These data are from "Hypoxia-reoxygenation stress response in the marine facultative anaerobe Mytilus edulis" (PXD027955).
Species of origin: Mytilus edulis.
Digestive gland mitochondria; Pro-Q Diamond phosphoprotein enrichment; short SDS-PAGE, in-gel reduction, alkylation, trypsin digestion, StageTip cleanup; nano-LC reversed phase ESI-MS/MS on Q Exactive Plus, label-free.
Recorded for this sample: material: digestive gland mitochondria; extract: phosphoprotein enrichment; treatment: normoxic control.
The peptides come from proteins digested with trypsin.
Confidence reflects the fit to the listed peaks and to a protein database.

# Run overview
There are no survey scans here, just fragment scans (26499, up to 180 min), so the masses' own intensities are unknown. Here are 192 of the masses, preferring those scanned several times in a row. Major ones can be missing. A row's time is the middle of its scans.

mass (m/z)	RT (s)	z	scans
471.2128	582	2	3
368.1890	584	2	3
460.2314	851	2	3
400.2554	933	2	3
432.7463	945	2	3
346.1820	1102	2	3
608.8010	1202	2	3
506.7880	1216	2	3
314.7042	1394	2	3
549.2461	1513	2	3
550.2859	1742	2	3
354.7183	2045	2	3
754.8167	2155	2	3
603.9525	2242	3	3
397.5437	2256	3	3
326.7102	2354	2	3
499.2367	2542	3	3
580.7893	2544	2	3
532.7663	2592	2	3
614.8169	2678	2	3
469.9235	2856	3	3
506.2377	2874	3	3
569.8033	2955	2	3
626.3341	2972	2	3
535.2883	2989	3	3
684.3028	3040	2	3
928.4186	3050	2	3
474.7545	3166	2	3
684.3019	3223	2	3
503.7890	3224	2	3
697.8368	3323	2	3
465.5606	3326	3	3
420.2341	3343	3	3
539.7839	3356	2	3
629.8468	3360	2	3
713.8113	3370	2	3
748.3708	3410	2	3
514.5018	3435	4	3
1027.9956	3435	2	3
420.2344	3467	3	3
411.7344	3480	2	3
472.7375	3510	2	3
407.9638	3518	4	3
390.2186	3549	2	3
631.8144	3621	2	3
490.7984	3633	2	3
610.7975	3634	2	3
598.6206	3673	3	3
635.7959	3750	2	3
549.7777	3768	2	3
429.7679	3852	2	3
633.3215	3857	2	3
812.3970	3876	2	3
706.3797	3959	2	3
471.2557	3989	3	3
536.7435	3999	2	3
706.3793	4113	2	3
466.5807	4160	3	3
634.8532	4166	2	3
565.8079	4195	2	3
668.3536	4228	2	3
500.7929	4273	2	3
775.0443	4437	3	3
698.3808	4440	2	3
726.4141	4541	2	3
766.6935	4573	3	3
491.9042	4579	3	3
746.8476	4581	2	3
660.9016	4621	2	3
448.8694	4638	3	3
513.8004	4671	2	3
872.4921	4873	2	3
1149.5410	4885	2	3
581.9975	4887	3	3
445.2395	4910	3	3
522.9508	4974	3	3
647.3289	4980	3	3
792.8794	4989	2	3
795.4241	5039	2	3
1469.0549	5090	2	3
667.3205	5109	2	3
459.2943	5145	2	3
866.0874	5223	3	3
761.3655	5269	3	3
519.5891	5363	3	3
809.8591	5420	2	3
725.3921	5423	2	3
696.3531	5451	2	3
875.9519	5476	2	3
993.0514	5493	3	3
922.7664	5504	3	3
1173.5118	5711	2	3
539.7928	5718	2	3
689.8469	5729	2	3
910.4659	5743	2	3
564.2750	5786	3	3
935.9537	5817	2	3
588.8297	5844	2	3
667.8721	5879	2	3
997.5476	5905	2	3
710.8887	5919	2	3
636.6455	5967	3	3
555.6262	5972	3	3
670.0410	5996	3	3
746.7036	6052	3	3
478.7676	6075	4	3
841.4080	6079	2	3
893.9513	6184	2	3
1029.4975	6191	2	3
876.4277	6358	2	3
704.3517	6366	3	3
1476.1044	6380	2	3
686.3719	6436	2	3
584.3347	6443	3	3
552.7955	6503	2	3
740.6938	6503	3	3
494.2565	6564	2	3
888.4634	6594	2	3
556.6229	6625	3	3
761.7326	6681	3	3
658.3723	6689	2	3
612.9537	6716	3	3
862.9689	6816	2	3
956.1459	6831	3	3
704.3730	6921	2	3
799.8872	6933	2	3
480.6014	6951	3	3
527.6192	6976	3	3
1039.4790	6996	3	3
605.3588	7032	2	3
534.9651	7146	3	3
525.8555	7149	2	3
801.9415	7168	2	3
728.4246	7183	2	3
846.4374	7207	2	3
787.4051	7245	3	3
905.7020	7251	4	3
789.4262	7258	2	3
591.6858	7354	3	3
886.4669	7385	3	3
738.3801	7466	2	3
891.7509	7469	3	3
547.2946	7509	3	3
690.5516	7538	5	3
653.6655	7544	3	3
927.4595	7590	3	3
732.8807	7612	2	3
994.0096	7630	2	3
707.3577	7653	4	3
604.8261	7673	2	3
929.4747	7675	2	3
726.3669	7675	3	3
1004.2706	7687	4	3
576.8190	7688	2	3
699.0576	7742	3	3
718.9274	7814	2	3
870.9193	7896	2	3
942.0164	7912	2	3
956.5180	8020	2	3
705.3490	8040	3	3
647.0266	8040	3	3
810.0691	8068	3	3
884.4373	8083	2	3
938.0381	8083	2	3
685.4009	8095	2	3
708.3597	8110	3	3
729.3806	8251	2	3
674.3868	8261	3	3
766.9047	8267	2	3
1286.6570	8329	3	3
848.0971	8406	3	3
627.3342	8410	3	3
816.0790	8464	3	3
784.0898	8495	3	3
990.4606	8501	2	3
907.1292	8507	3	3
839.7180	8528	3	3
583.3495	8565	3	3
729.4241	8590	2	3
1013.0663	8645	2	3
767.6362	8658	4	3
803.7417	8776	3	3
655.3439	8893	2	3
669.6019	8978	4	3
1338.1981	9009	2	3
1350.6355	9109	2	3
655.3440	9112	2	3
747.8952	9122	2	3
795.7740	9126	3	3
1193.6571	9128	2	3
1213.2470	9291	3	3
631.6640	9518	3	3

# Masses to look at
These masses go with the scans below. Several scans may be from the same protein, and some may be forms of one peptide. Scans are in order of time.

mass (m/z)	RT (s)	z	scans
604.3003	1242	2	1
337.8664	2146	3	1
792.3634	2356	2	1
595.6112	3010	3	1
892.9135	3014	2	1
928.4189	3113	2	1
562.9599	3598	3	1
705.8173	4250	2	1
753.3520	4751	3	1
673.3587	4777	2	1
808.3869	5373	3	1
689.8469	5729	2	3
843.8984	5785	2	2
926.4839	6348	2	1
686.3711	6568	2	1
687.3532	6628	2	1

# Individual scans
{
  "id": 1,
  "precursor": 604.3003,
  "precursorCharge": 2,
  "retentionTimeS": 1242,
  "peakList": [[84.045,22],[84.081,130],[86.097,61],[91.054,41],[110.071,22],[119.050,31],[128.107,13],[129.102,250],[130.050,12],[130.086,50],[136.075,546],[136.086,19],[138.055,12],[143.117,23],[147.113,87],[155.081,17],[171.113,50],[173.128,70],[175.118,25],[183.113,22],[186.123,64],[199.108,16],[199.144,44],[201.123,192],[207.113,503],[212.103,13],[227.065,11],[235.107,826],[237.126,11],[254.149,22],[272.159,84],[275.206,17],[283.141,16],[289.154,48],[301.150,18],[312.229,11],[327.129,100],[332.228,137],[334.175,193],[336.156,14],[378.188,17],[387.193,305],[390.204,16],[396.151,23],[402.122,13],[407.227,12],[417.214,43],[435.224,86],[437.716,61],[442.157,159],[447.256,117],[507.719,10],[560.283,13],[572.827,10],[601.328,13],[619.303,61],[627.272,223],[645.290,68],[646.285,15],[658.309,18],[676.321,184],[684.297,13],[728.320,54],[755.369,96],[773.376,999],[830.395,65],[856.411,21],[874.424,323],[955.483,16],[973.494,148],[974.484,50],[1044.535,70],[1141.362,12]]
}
Best candidate: YAVTPGGDDGKK 0.99
Protein: Sodium/potassium-transporting ATPase subunit alpha (MEDL_12632, A0A8S3QQF6)
Identified fragments:
mz,ion
84.081,imm K-NH3
129.102,y1-H2O
130.086,y1-NH3
136.075,imm Y
143.117,int(AV-CO)
147.113,y1
155.081,int(PG)
171.113,int(AV)
173.128,int(VT-CO)
183.113,int(VT-H2O)
186.123,int(GK)
199.108,int(TP)
201.123,int(VT)
207.113,a2
212.103,int(PGG)
235.107,b2
254.149,int(AVT-H2O)
272.159,int(AVT)
275.206,y2
301.150,y6-H2O++
327.129,int(PGGD)
332.228,y3
334.175,b3
378.188,y8-H2O++
387.193,y8++
407.227,a4
417.214,b4-H2O
435.224,b4
437.716,y9++
442.157,int(PGGDD)
447.256,y4
619.303,y6
658.309,y7-H2O
676.321,y7
755.369,y8-H2O
773.376,y8
856.411,y9-H2O
874.424,y9
955.483,y10-H2O
973.494,y10
1044.535,y11

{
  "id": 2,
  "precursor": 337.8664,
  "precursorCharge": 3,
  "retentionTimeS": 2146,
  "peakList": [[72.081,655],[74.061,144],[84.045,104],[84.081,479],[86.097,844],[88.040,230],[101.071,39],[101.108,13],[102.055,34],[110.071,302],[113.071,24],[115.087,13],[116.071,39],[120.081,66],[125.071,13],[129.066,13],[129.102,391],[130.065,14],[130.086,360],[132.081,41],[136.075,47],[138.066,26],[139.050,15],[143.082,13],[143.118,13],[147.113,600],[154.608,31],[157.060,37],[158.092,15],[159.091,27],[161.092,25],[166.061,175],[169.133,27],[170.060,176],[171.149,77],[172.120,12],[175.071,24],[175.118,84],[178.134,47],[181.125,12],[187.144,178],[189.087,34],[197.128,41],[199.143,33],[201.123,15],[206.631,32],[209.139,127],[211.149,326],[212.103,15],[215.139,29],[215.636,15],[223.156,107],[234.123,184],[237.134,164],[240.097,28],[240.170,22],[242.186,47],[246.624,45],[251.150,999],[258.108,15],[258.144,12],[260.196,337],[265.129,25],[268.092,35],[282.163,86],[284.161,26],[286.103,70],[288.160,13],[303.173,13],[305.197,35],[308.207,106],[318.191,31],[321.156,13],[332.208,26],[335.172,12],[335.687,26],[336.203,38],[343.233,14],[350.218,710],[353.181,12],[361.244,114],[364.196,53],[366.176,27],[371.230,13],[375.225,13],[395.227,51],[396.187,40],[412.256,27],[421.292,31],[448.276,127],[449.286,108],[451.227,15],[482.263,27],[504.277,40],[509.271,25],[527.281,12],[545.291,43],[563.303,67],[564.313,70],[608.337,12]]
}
Best candidate: LHVVDSTIK 0.99
Protein: TBCB (MEDL_68727, A0A8S3VQ39)
Identified fragments:
mz,ion
72.081,imm V
74.061,y1++
84.081,imm K-NH3
86.097,imm L/I
88.040,imm D
101.108,imm K
110.071,imm H
129.102,y1-H2O
130.086,y1-NH3
147.113,y1
161.092,int(ST-CO)
171.149,int(VV-CO)
172.120,y3-H2O++
181.125,y3++
187.144,int(TI-CO)
189.087,int(ST)
197.128,int(TI-H2O)
199.143,int(VV)
209.139,int(HV-CO)
215.139,int(TI)
215.636,y4-H2O++
223.156,a2
237.134,int(HV)
242.186,y2-H2O
251.150,b2
260.196,y2
332.208,b3-H2O
336.203,int(HVV)
343.233,y3-H2O
350.218,b3
361.244,y3
421.292,a4
448.276,y4
449.286,b4
451.227,int(HVVD)
545.291,y5-H2O
563.303,y5
564.313,b5

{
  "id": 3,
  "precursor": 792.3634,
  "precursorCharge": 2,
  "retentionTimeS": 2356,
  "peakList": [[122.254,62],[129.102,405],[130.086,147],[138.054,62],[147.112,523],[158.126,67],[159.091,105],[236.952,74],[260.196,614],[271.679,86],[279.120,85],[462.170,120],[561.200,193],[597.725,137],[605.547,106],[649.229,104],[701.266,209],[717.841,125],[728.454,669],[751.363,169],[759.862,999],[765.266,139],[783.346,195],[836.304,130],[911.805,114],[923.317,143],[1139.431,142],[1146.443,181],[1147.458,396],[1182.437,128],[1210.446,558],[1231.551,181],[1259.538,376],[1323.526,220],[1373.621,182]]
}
Best candidate: REC(cam)M(ox)GDASESALLK as its M+1 isotope 0.99
Protein: Sodium/potassium-transporting ATPase subunit alpha (MEDL_12632, A0A8S3QQF6)
Identified fragments:
mz,ion
129.102,y1-H2O
130.086,y1-NH3
147.112,y1
260.196,y2
462.170,b8++
561.200,b10-H2O++
701.266,b6-CH4SO
759.862,p-CH4SO++
765.266,b6
783.346,p-NH3++
836.304,b7
1146.443,b11-CH4SO
1210.446,b11
1259.538,b12-CH4SO
1323.526,b12

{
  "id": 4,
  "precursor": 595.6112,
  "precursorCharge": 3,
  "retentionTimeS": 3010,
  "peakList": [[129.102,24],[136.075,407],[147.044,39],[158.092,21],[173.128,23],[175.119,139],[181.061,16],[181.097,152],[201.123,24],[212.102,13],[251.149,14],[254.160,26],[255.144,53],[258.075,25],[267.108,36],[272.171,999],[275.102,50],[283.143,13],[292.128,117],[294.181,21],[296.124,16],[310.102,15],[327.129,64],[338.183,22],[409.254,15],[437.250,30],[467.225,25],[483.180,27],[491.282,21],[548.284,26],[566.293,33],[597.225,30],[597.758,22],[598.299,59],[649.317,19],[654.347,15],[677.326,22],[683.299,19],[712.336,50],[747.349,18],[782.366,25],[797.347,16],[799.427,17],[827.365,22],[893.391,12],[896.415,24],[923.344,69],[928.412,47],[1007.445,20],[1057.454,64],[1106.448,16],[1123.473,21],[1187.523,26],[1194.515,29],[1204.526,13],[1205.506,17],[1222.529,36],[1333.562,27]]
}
Best candidate: YQVSIHETDNPNDPR 0.99
Protein: Sodium/potassium-transporting ATPase subunit alpha (MEDL_12632, A0A8S3QQF6)
Identified fragments:
mz,ion
136.075,imm Y
158.092,y1-NH3
173.128,int(SI-CO)
175.119,y1
201.123,int(SI)
212.102,int(NP)
251.149,int(IH)
254.160,y2-H2O
255.144,y2-NH3
267.108,int(HE)
272.171,y2
275.102,b2-NH3
292.128,b2
327.129,int(DNP)
338.183,int(SIH)
437.250,int(VSIH)
467.225,int(SIHE)
483.180,int(HETD)
597.758,y10++
598.299,y5
712.336,y6
747.349,y13++
797.347,b14-NH3++
827.365,y7
928.412,y8
1057.454,y9
1187.523,b10
1194.515,y10

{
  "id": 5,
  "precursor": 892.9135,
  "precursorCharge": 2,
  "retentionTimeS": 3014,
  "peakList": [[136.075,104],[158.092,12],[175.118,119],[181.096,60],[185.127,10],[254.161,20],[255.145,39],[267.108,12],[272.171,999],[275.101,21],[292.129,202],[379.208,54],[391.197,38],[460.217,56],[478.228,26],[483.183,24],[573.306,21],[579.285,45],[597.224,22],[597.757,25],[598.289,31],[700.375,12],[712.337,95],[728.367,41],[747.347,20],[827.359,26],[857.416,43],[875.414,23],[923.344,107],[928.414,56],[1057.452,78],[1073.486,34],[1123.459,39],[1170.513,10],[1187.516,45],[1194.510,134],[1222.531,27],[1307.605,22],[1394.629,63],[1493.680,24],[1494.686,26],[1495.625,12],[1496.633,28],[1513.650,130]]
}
Same neutral mass as scan 4, in a different charge state and at about the same time. The peaks in common include that scan's y5, y6, y7, y8, y9, y10, y10++ and y13++.
Best candidate: YQVSIHETDNPNDPR 0.99
Protein: Sodium/potassium-transporting ATPase subunit alpha (MEDL_12632, A0A8S3QQF6)
Identified fragments:
mz,ion
136.075,imm Y
158.092,y1-NH3
175.118,y1
254.161,y2-H2O
255.145,y2-NH3
267.108,int(HE)
272.171,y2
275.101,b2-NH3
292.129,b2
391.197,b3
460.217,b4-H2O
478.228,b4
483.183,int(HETD)
573.306,b5-H2O
597.757,y10++
598.289,y5
700.375,a6
712.337,y6
728.367,b6
747.347,y13++
827.359,y7
857.416,b7
928.414,y8
1057.452,y9
1073.486,b9
1170.513,b10-NH3
1187.516,b10
1194.510,y10
1307.605,y11
1394.629,y12
1493.680,y13
1494.686,y13 isotope
1495.625,b13-H2O
1496.633,b13-NH3
1513.650,b13

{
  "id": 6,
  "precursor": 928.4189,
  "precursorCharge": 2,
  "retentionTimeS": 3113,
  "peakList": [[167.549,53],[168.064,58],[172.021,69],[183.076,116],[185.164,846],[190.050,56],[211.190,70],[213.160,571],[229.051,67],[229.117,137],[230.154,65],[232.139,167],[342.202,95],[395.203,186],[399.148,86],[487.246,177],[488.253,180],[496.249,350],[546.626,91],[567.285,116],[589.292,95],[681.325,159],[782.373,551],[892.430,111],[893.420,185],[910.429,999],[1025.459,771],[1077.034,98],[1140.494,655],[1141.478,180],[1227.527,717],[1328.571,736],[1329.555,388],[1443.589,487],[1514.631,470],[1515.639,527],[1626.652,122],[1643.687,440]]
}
Best candidate: IVEADTSDDQTNATYGR 0.99
Protein: Sodium/potassium-transporting ATPase subunit alpha (MEDL_12632, A0A8S3QQF6)
Identified fragments:
mz,ion
185.164,a2
213.160,b2
229.117,int(VE)
232.139,y2
342.202,b3
395.203,y3
496.249,y4
567.285,y5
681.325,y6
782.373,y7
892.430,y8-H2O
893.420,y8-NH3
910.429,y8
1025.459,y9
1140.494,y10
1227.527,y11
1328.571,y12
1443.589,y13
1514.631,y14
1515.639,y14 isotope
1626.652,y15-NH3
1643.687,y15

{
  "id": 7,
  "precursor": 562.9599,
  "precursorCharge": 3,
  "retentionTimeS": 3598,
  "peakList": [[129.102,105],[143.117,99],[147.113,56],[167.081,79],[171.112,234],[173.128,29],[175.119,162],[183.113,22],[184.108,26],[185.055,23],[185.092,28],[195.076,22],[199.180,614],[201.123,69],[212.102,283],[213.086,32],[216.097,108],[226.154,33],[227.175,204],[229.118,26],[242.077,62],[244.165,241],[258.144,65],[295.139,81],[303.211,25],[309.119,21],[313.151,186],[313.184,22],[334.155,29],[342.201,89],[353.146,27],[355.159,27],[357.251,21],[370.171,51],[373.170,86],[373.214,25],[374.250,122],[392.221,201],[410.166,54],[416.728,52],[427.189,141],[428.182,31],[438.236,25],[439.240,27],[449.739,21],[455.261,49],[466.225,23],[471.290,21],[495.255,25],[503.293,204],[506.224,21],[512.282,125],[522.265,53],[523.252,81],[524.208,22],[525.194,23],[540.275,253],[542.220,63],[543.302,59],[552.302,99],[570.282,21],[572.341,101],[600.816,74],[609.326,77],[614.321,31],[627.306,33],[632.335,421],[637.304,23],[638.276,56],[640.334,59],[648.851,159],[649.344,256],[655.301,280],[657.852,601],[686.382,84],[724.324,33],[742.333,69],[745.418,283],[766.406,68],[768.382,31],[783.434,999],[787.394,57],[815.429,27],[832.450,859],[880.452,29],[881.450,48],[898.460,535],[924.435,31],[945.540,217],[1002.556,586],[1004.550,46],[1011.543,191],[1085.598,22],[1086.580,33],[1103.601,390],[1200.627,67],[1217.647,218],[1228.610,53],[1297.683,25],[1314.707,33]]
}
Best candidate: unidentified

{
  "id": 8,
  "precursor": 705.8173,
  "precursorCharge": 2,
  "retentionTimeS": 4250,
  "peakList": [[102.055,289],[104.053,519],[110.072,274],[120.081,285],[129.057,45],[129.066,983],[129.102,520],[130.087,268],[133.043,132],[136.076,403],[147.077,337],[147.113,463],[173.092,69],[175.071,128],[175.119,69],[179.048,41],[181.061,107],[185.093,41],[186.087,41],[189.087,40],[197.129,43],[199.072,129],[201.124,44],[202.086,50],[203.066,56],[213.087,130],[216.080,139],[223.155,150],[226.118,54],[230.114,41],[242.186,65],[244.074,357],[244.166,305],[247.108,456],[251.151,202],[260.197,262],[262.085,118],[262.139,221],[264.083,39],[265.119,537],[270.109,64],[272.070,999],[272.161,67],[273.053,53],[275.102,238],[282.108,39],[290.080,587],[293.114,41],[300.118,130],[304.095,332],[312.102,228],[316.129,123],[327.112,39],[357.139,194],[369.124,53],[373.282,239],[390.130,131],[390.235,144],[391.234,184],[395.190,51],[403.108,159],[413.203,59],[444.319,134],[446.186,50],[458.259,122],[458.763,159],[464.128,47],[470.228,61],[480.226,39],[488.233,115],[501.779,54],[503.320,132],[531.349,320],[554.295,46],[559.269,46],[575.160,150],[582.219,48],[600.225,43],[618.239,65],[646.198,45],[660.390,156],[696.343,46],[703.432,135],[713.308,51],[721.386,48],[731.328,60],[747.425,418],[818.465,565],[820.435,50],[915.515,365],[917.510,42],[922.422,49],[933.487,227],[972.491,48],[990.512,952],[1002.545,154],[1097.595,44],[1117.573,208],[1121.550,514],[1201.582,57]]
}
Best candidate: EC(cam)MGDASESALLK 0.99
Protein: Sodium/potassium-transporting ATPase subunit alpha (MEDL_12632, A0A8S3QQF6)
Identified fragments:
mz,ion
102.055,a1
104.053,imm M
129.102,y1-H2O
130.087,y1-NH3
133.043,imm C(cam)
147.113,y1
242.186,y2-H2O
260.197,y2
262.085,a2
272.070,b2-H2O
272.161,int(SAL)
290.080,b2
304.095,int(MGD)
373.282,y3
403.108,b3-H2O
444.319,y4
464.128,int(C(cam)MGD)
531.349,y5
575.160,b5-H2O
646.198,b6-H2O
660.390,y6
747.425,y7
818.465,y8
933.487,y9
972.491,y10-H2O
990.512,y10
1121.550,y11

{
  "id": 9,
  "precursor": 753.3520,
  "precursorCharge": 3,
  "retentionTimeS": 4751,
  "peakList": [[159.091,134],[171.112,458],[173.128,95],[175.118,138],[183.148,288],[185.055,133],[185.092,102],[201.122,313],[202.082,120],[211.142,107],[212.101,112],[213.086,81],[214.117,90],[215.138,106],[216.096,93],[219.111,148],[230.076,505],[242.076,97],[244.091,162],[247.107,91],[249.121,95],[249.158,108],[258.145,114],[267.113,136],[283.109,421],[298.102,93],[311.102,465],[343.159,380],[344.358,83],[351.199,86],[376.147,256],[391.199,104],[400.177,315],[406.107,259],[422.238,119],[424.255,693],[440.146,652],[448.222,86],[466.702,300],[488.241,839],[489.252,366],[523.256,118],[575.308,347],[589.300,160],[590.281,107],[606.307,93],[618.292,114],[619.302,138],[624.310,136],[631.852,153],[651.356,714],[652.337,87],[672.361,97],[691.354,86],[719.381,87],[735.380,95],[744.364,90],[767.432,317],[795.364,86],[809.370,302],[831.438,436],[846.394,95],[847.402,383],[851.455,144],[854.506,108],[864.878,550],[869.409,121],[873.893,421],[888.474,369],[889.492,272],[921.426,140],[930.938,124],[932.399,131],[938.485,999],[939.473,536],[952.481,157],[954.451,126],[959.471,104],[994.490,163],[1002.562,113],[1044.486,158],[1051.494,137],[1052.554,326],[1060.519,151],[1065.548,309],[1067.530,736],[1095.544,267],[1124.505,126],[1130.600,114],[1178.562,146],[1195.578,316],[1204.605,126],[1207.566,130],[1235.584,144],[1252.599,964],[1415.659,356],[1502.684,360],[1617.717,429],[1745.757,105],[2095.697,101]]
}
Best candidate: AVNDLQDSYGQEWTYGQRK 0.99
Protein: Sodium/potassium-transporting ATPase subunit alpha (MEDL_12632, A0A8S3QQF6)
Identified fragments:
mz,ion
159.091,imm W
171.112,b2
343.159,int(NDL)
400.177,b4
589.300,y9-H2O++
618.292,y10-NH3++
624.310,b6-NH3
651.356,y5
735.380,y6-NH3
809.370,y13++
864.878,y14-NH3++
921.426,y15-NH3++
938.485,y7
1044.486,y17++
1067.530,y8
1178.562,y9-NH3
1195.578,y9
1235.584,y10-NH3
1252.599,y10
1415.659,y11
1502.684,y12
1617.717,y13
1745.757,y14

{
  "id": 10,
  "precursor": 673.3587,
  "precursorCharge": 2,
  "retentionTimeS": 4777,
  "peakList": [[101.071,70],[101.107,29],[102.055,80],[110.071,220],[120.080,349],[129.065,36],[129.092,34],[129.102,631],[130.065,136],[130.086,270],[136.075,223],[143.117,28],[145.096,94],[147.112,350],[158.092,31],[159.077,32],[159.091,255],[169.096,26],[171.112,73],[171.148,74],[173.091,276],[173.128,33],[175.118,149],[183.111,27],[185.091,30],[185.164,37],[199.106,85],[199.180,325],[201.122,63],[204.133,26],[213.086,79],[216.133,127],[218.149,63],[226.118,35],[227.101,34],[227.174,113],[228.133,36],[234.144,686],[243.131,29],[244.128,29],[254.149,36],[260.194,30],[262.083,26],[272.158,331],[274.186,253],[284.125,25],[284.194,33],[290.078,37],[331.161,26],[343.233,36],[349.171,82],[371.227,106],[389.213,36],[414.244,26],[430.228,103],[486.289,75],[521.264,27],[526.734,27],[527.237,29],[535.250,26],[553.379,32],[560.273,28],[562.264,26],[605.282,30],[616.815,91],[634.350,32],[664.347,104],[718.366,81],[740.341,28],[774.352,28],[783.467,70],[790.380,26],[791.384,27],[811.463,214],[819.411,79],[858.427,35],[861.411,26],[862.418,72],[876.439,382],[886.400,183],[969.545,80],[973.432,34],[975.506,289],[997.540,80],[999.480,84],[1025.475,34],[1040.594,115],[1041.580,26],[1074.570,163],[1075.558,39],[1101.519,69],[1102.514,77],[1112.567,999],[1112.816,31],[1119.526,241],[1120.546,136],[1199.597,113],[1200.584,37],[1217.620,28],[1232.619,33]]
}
Best candidate: LLGLREEWDSK 0.99
Protein: Sodium/potassium-transporting ATPase subunit alpha (MEDL_12632, A0A8S3QQF6)
Identified fragments:
mz,ion
101.107,imm K
102.055,imm E
129.102,y1-H2O
130.086,y1-NH3
147.112,y1
159.091,imm W
199.180,a2
216.133,y2-H2O
227.174,b2
234.144,y2
284.194,b3
331.161,y3-H2O
349.171,y3
535.250,y4
553.379,b5
560.273,y9++
616.815,y10++
664.347,p-H2O++
783.467,a7
811.463,b7
969.545,a8
997.540,b8
1101.519,y9-H2O
1102.514,y9-NH3
1112.567,b9
1199.597,b10
1232.619,y10

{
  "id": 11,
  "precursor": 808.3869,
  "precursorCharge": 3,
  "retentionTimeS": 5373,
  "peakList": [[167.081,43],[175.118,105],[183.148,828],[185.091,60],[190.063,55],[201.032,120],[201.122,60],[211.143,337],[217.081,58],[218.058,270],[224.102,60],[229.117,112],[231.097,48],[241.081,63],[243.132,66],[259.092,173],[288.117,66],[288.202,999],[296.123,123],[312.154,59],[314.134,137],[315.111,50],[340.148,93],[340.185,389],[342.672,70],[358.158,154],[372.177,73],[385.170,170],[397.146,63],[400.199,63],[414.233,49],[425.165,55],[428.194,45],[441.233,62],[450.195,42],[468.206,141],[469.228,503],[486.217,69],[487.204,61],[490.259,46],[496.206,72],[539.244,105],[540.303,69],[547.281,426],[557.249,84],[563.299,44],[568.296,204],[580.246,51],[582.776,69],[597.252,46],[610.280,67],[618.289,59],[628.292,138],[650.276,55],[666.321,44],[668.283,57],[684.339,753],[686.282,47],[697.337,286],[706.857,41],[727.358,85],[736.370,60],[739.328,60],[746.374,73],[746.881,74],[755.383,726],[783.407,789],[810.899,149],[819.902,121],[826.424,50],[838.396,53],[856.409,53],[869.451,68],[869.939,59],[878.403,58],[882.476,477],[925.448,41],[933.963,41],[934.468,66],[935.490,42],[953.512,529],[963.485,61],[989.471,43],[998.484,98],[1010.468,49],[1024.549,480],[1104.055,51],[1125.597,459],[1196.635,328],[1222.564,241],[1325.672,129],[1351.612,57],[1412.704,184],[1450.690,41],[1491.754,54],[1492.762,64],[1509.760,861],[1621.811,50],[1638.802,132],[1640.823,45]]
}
Best candidate: GC(cam)PIEEVEPSEATAAVVHGSDLR 0.99
Protein: Sodium/potassium-transporting ATPase subunit alpha (MEDL_12632, A0A8S3QQF6)
Identified fragments:
mz,ion
167.081,int(PS-H2O)
175.118,y1
183.148,int(PI-CO)
185.091,int(PS)
190.063,a2
201.122,int(EV-CO)
211.143,int(PI)
217.081,int(SE)
218.058,b2
229.117,int(EV)
231.097,int(EE-CO)
241.081,int(EE-H2O)
243.132,int(IE)
259.092,int(EE)
288.117,int(SEA)
288.202,y2
296.123,int(EPS-H2O)
314.134,int(EPS)
315.111,b3
340.148,int(EEV-H2O)
340.185,int(PIE)
342.672,y6++
358.158,int(EEV)
372.177,int(IEE)
385.170,int(PSEA)
397.146,int(HGSD)
400.199,a4
428.194,b4
469.228,int(PIEE)
486.217,int(PSEAT)
487.204,int(EEVE)
490.259,y4
547.281,y5
563.299,y11++
568.296,int(PIEEV)
684.339,y6
686.282,b6
697.337,int(PIEEVE)
706.857,y14++
746.374,y15-H2O++
746.881,y15-H2O++ isotope
755.383,y15++
783.407,y7
810.899,y16-H2O++
819.902,y16++
882.476,y8
925.448,y18-NH3++
933.963,y18++
934.468,y18++ isotope
953.512,y9
989.471,y19-H2O++
998.484,y19++
1024.549,y10
1125.597,y11
1196.635,y12
1325.672,y13
1412.704,y14
1491.754,y15-H2O
1492.762,y15-H2O isotope
1509.760,y15
1638.802,y16

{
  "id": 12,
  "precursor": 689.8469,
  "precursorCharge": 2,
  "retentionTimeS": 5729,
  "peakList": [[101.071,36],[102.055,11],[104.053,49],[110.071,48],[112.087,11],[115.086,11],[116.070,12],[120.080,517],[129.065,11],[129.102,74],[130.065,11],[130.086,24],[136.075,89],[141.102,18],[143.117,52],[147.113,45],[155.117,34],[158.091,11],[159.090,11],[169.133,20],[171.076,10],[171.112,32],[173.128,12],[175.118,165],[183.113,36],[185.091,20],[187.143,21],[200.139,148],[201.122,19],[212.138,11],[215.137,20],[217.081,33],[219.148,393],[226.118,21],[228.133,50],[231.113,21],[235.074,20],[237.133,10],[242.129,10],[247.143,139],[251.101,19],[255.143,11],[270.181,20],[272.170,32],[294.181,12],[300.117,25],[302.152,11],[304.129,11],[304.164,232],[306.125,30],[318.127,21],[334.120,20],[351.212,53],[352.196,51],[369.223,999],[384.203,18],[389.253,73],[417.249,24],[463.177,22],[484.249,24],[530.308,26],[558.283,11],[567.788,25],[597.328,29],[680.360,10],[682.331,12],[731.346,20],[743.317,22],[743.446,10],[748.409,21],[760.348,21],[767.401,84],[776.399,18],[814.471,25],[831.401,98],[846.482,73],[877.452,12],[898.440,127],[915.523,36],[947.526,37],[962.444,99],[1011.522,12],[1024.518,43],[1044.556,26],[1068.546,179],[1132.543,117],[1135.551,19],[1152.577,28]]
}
Best candidate: FVGLMSM(ox)IDPPR 0.98
Protein: Sodium/potassium-transporting ATPase subunit alpha (MEDL_12632, A0A8S3QQF6)
Identified fragments:
mz,ion
104.053,imm M
112.087,imm R-NH3
120.080,imm F
143.117,int(GL-CO)
158.091,y1-NH3
171.112,int(GL)
175.118,y1
219.148,a2
235.074,int(SM(ox))
247.143,b2
255.143,y2-NH3
270.181,int(VGL)
272.170,y2
302.152,int(GLM)
304.164,b3
351.212,y3-H2O
352.196,y3-NH3
369.223,y3
389.253,a4
417.249,b4
484.249,y4
597.328,y5
767.401,y7-CH4SO
831.401,y7
898.440,y8-CH4SO
962.444,y8
1011.522,y9-CH4SO
1068.546,y10-CH4SO
1132.543,y10

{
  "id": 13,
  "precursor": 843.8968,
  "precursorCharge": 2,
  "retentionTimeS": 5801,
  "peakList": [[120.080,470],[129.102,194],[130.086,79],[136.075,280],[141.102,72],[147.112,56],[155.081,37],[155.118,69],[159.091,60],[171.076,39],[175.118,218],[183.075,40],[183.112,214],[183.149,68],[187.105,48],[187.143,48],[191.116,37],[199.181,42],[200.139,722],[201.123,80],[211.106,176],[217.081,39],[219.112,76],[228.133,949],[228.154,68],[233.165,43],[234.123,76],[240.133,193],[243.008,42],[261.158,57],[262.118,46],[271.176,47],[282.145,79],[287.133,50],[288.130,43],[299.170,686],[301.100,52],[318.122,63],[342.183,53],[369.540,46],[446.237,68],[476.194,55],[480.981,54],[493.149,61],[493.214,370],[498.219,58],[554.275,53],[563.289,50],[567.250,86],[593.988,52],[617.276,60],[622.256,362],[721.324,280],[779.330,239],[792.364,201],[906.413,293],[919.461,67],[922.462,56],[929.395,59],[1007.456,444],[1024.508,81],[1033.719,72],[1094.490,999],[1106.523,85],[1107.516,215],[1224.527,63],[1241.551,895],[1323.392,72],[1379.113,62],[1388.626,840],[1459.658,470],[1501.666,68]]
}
Best candidate: NLAFFSTNAVEGTC(cam)R 0.99
Protein: Sodium/potassium-transporting ATPase subunit alpha (MEDL_12632, A0A8S3QQF6)
Identified fragments:
mz,ion
120.080,imm F
175.118,y1
191.116,int(AF-CO)
200.139,a2
211.106,b2-NH3
219.112,int(AF)
228.133,b2
271.176,a3
282.145,b3-NH3
287.133,int(TNA)
299.170,b3
318.122,y2-NH3
446.237,b4
476.194,y4-NH3
493.214,y4
622.256,y5
721.324,y6
792.364,y7
906.413,y8
1007.456,y9
1094.490,y10
1224.527,y11-NH3
1241.551,y11
1388.626,y12
1459.658,y13

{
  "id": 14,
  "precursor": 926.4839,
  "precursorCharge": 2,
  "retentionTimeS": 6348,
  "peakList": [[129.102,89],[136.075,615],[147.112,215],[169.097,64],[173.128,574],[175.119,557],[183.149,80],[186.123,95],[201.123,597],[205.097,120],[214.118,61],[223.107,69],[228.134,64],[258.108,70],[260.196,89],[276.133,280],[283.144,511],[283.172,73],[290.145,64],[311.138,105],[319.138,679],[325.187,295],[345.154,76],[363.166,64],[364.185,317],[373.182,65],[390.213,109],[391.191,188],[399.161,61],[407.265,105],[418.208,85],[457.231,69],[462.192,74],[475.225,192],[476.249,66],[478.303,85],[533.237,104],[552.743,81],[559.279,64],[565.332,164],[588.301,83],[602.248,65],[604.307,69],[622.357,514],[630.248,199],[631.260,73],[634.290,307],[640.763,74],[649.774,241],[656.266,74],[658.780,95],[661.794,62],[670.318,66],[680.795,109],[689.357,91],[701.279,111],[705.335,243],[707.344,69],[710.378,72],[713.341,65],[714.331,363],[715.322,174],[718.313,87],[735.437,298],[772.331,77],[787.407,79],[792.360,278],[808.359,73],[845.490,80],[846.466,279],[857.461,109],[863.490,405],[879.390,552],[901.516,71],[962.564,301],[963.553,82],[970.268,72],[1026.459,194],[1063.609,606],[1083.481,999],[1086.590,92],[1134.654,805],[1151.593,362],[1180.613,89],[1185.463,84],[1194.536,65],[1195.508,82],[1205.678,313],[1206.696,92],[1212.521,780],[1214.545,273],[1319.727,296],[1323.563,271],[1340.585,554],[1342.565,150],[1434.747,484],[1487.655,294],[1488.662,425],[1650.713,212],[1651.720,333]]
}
Best candidate: FGNVDNAATVQLGSAFIK 0.99
Protein: CPD (MEDL_19239, A0A8S3RDM3)
Identified fragments:
mz,ion
129.102,y1-H2O
147.112,y1
205.097,b2
260.196,y2
319.138,b3
363.166,int(GSAF)
390.213,a4
407.265,y3
418.208,b4
478.303,y4
533.237,b5
565.332,y5
622.357,y6
630.248,b6-NH3
701.279,b7-NH3
718.313,b7
735.437,y7
772.331,b8-NH3
845.490,y8-H2O
846.466,y8-NH3
863.490,y8
962.564,y9
1063.609,y10
1134.654,y11
1205.678,y12
1319.727,y13
1434.747,y14

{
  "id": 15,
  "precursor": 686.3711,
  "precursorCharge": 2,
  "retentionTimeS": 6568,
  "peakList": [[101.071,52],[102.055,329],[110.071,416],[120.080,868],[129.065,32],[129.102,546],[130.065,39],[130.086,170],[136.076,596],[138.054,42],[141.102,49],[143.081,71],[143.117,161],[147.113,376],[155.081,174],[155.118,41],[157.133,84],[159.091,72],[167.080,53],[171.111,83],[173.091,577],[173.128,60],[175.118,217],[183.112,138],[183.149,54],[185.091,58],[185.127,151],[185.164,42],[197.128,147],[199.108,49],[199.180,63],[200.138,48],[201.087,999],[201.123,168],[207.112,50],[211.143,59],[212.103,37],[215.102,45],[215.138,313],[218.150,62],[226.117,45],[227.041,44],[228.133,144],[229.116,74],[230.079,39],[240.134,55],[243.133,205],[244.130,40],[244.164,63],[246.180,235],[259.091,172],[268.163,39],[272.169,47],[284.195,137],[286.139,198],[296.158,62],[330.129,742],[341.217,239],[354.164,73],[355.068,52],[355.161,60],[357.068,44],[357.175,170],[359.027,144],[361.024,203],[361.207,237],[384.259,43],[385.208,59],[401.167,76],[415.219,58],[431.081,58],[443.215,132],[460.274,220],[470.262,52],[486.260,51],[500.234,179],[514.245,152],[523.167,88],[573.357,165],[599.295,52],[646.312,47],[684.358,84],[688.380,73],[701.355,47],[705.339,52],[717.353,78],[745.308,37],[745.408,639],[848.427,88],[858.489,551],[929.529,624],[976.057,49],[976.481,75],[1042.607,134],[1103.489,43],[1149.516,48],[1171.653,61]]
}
Best candidate: AEEIALGDIVDVK 0.99
Protein: Sodium/potassium-transporting ATPase subunit alpha (MEDL_12632, A0A8S3QQF6)
Identified fragments:
mz,ion
102.055,imm E
129.102,y1-H2O
130.086,y1-NH3
143.117,int(LG-CO)
147.113,y1
157.133,int(IA-CO)
171.111,int(LG)
173.091,a2
185.127,int(IA)
201.087,b2
201.123,int(DI-CO)
215.102,int(VD)
215.138,int(EI-CO)
229.116,int(DI)
243.133,int(EI)
246.180,y2
259.091,int(EE)
286.139,int(LGD)
330.129,b3
357.175,int(ALGD)
361.207,y3
385.208,int(GDIV)
415.219,a4
443.215,b4
460.274,y4
514.245,b5
573.357,y5
684.358,b7
688.380,y6
745.408,y7
858.489,y8
929.529,y9
1042.607,y10
1171.653,y11

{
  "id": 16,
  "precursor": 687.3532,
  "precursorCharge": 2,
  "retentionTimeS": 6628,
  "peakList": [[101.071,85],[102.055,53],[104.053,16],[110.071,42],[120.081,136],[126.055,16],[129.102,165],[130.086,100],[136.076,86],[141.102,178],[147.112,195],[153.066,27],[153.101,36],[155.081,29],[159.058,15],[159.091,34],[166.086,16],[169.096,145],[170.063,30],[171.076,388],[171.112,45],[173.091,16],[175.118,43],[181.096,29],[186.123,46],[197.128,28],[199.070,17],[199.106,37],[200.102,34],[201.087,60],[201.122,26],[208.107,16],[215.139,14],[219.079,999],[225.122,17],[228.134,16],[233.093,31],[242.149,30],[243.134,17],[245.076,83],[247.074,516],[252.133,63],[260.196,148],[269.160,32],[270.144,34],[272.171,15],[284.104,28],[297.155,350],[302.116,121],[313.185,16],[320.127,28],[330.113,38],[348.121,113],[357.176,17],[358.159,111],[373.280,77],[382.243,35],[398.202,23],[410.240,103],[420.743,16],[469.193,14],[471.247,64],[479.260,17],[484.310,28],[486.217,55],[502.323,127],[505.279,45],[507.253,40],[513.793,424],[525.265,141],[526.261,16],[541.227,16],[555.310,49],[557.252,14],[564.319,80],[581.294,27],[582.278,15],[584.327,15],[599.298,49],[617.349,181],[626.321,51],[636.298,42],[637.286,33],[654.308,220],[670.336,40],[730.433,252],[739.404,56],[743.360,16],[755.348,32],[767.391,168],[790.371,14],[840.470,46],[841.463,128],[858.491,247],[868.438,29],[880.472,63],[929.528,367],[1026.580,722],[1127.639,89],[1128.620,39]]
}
Best candidate: DMTPAQIDEILK 0.99
Protein: Sodium/potassium-transporting ATPase subunit alpha (MEDL_12632, A0A8S3QQF6)
Identified fragments:
mz,ion
101.071,imm Q
102.055,imm E
104.053,imm M
129.102,y1-H2O
130.086,y1-NH3
141.102,int(PA-CO)
147.112,y1
169.096,int(PA)
171.112,int(TP-CO)
181.096,int(TP-H2O)
199.106,int(TP)
200.102,int(AQ)
215.139,int(EI-CO)
219.079,a2
225.122,int(EI-H2O)
233.093,int(MT)
242.149,int(QI)
243.134,int(EI)
245.076,int(DE)
247.074,b2
252.133,int(TPA-H2O)
260.196,y2
270.144,int(TPA)
297.155,int(PAQ)
313.185,int(AQI)
320.127,a3
330.113,b3-H2O
348.121,b3
357.176,int(QID)
358.159,int(IDE)
373.280,y3
398.202,int(TPAQ)
410.240,int(PAQI)
420.743,y7-H2O++
471.247,int(IDEI)
484.310,y4-H2O
486.217,int(QIDE)
502.323,y4
505.279,y9-NH3++
513.793,y9++
525.265,int(PAQID)
555.310,y10-H2O++
564.319,y10++
617.349,y5
654.308,int(PAQIDE)
730.433,y6
841.463,y7-NH3
858.491,y7
929.528,y8
1026.580,y9

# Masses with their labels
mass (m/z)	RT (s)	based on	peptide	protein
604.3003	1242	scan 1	YAVTPGGDDGKK	Sodium/potassium-transporting ATPase subunit alpha (A0A8S3QQF6)
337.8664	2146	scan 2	LHVVDSTIK	TBCB (A0A8S3VQ39)
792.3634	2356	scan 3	REC(cam)M(ox)GDASESALLK as its M+1 isotope	Sodium/potassium-transporting ATPase subunit alpha (A0A8S3QQF6)
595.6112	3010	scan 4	YQVSIHETDNPNDPR	Sodium/potassium-transporting ATPase subunit alpha (A0A8S3QQF6)
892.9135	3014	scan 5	YQVSIHETDNPNDPR	Sodium/potassium-transporting ATPase subunit alpha (A0A8S3QQF6)
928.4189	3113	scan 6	IVEADTSDDQTNATYGR	Sodium/potassium-transporting ATPase subunit alpha (A0A8S3QQF6)
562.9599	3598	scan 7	not assigned	-
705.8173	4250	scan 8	EC(cam)MGDASESALLK	Sodium/potassium-transporting ATPase subunit alpha (A0A8S3QQF6)
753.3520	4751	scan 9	AVNDLQDSYGQEWTYGQRK	Sodium/potassium-transporting ATPase subunit alpha (A0A8S3QQF6)
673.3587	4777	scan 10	LLGLREEWDSK	Sodium/potassium-transporting ATPase subunit alpha (A0A8S3QQF6)
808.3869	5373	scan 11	GC(cam)PIEEVEPSEATAAVVHGSDLR	Sodium/potassium-transporting ATPase subunit alpha (A0A8S3QQF6)
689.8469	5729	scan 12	FVGLMSM(ox)IDPPR	Sodium/potassium-transporting ATPase subunit alpha (A0A8S3QQF6)
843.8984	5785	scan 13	NLAFFSTNAVEGTC(cam)R	Sodium/potassium-transporting ATPase subunit alpha (A0A8S3QQF6)
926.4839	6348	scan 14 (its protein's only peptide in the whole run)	FGNVDNAATVQLGSAFIK	CPD (A0A8S3RDM3) (rests on one peptide)
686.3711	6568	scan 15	AEEIALGDIVDVK	Sodium/potassium-transporting ATPase subunit alpha (A0A8S3QQF6)
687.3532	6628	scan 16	DMTPAQIDEILK	Sodium/potassium-transporting ATPase subunit alpha (A0A8S3QQF6)

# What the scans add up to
- Scans 1, 3, 4, 5, 6, 8, 9, 10, 11, 12, 13, 15 and 16: 12 peptides of Sodium/potassium-transporting ATPase subunit alpha (MEDL_12632, A0A8S3QQF6). These scans cover residues 20-31, 192-204, 251-265, 407-423, 455-468, 498-512, 595-606, 659-693 and 893-922 of its 1033 residues.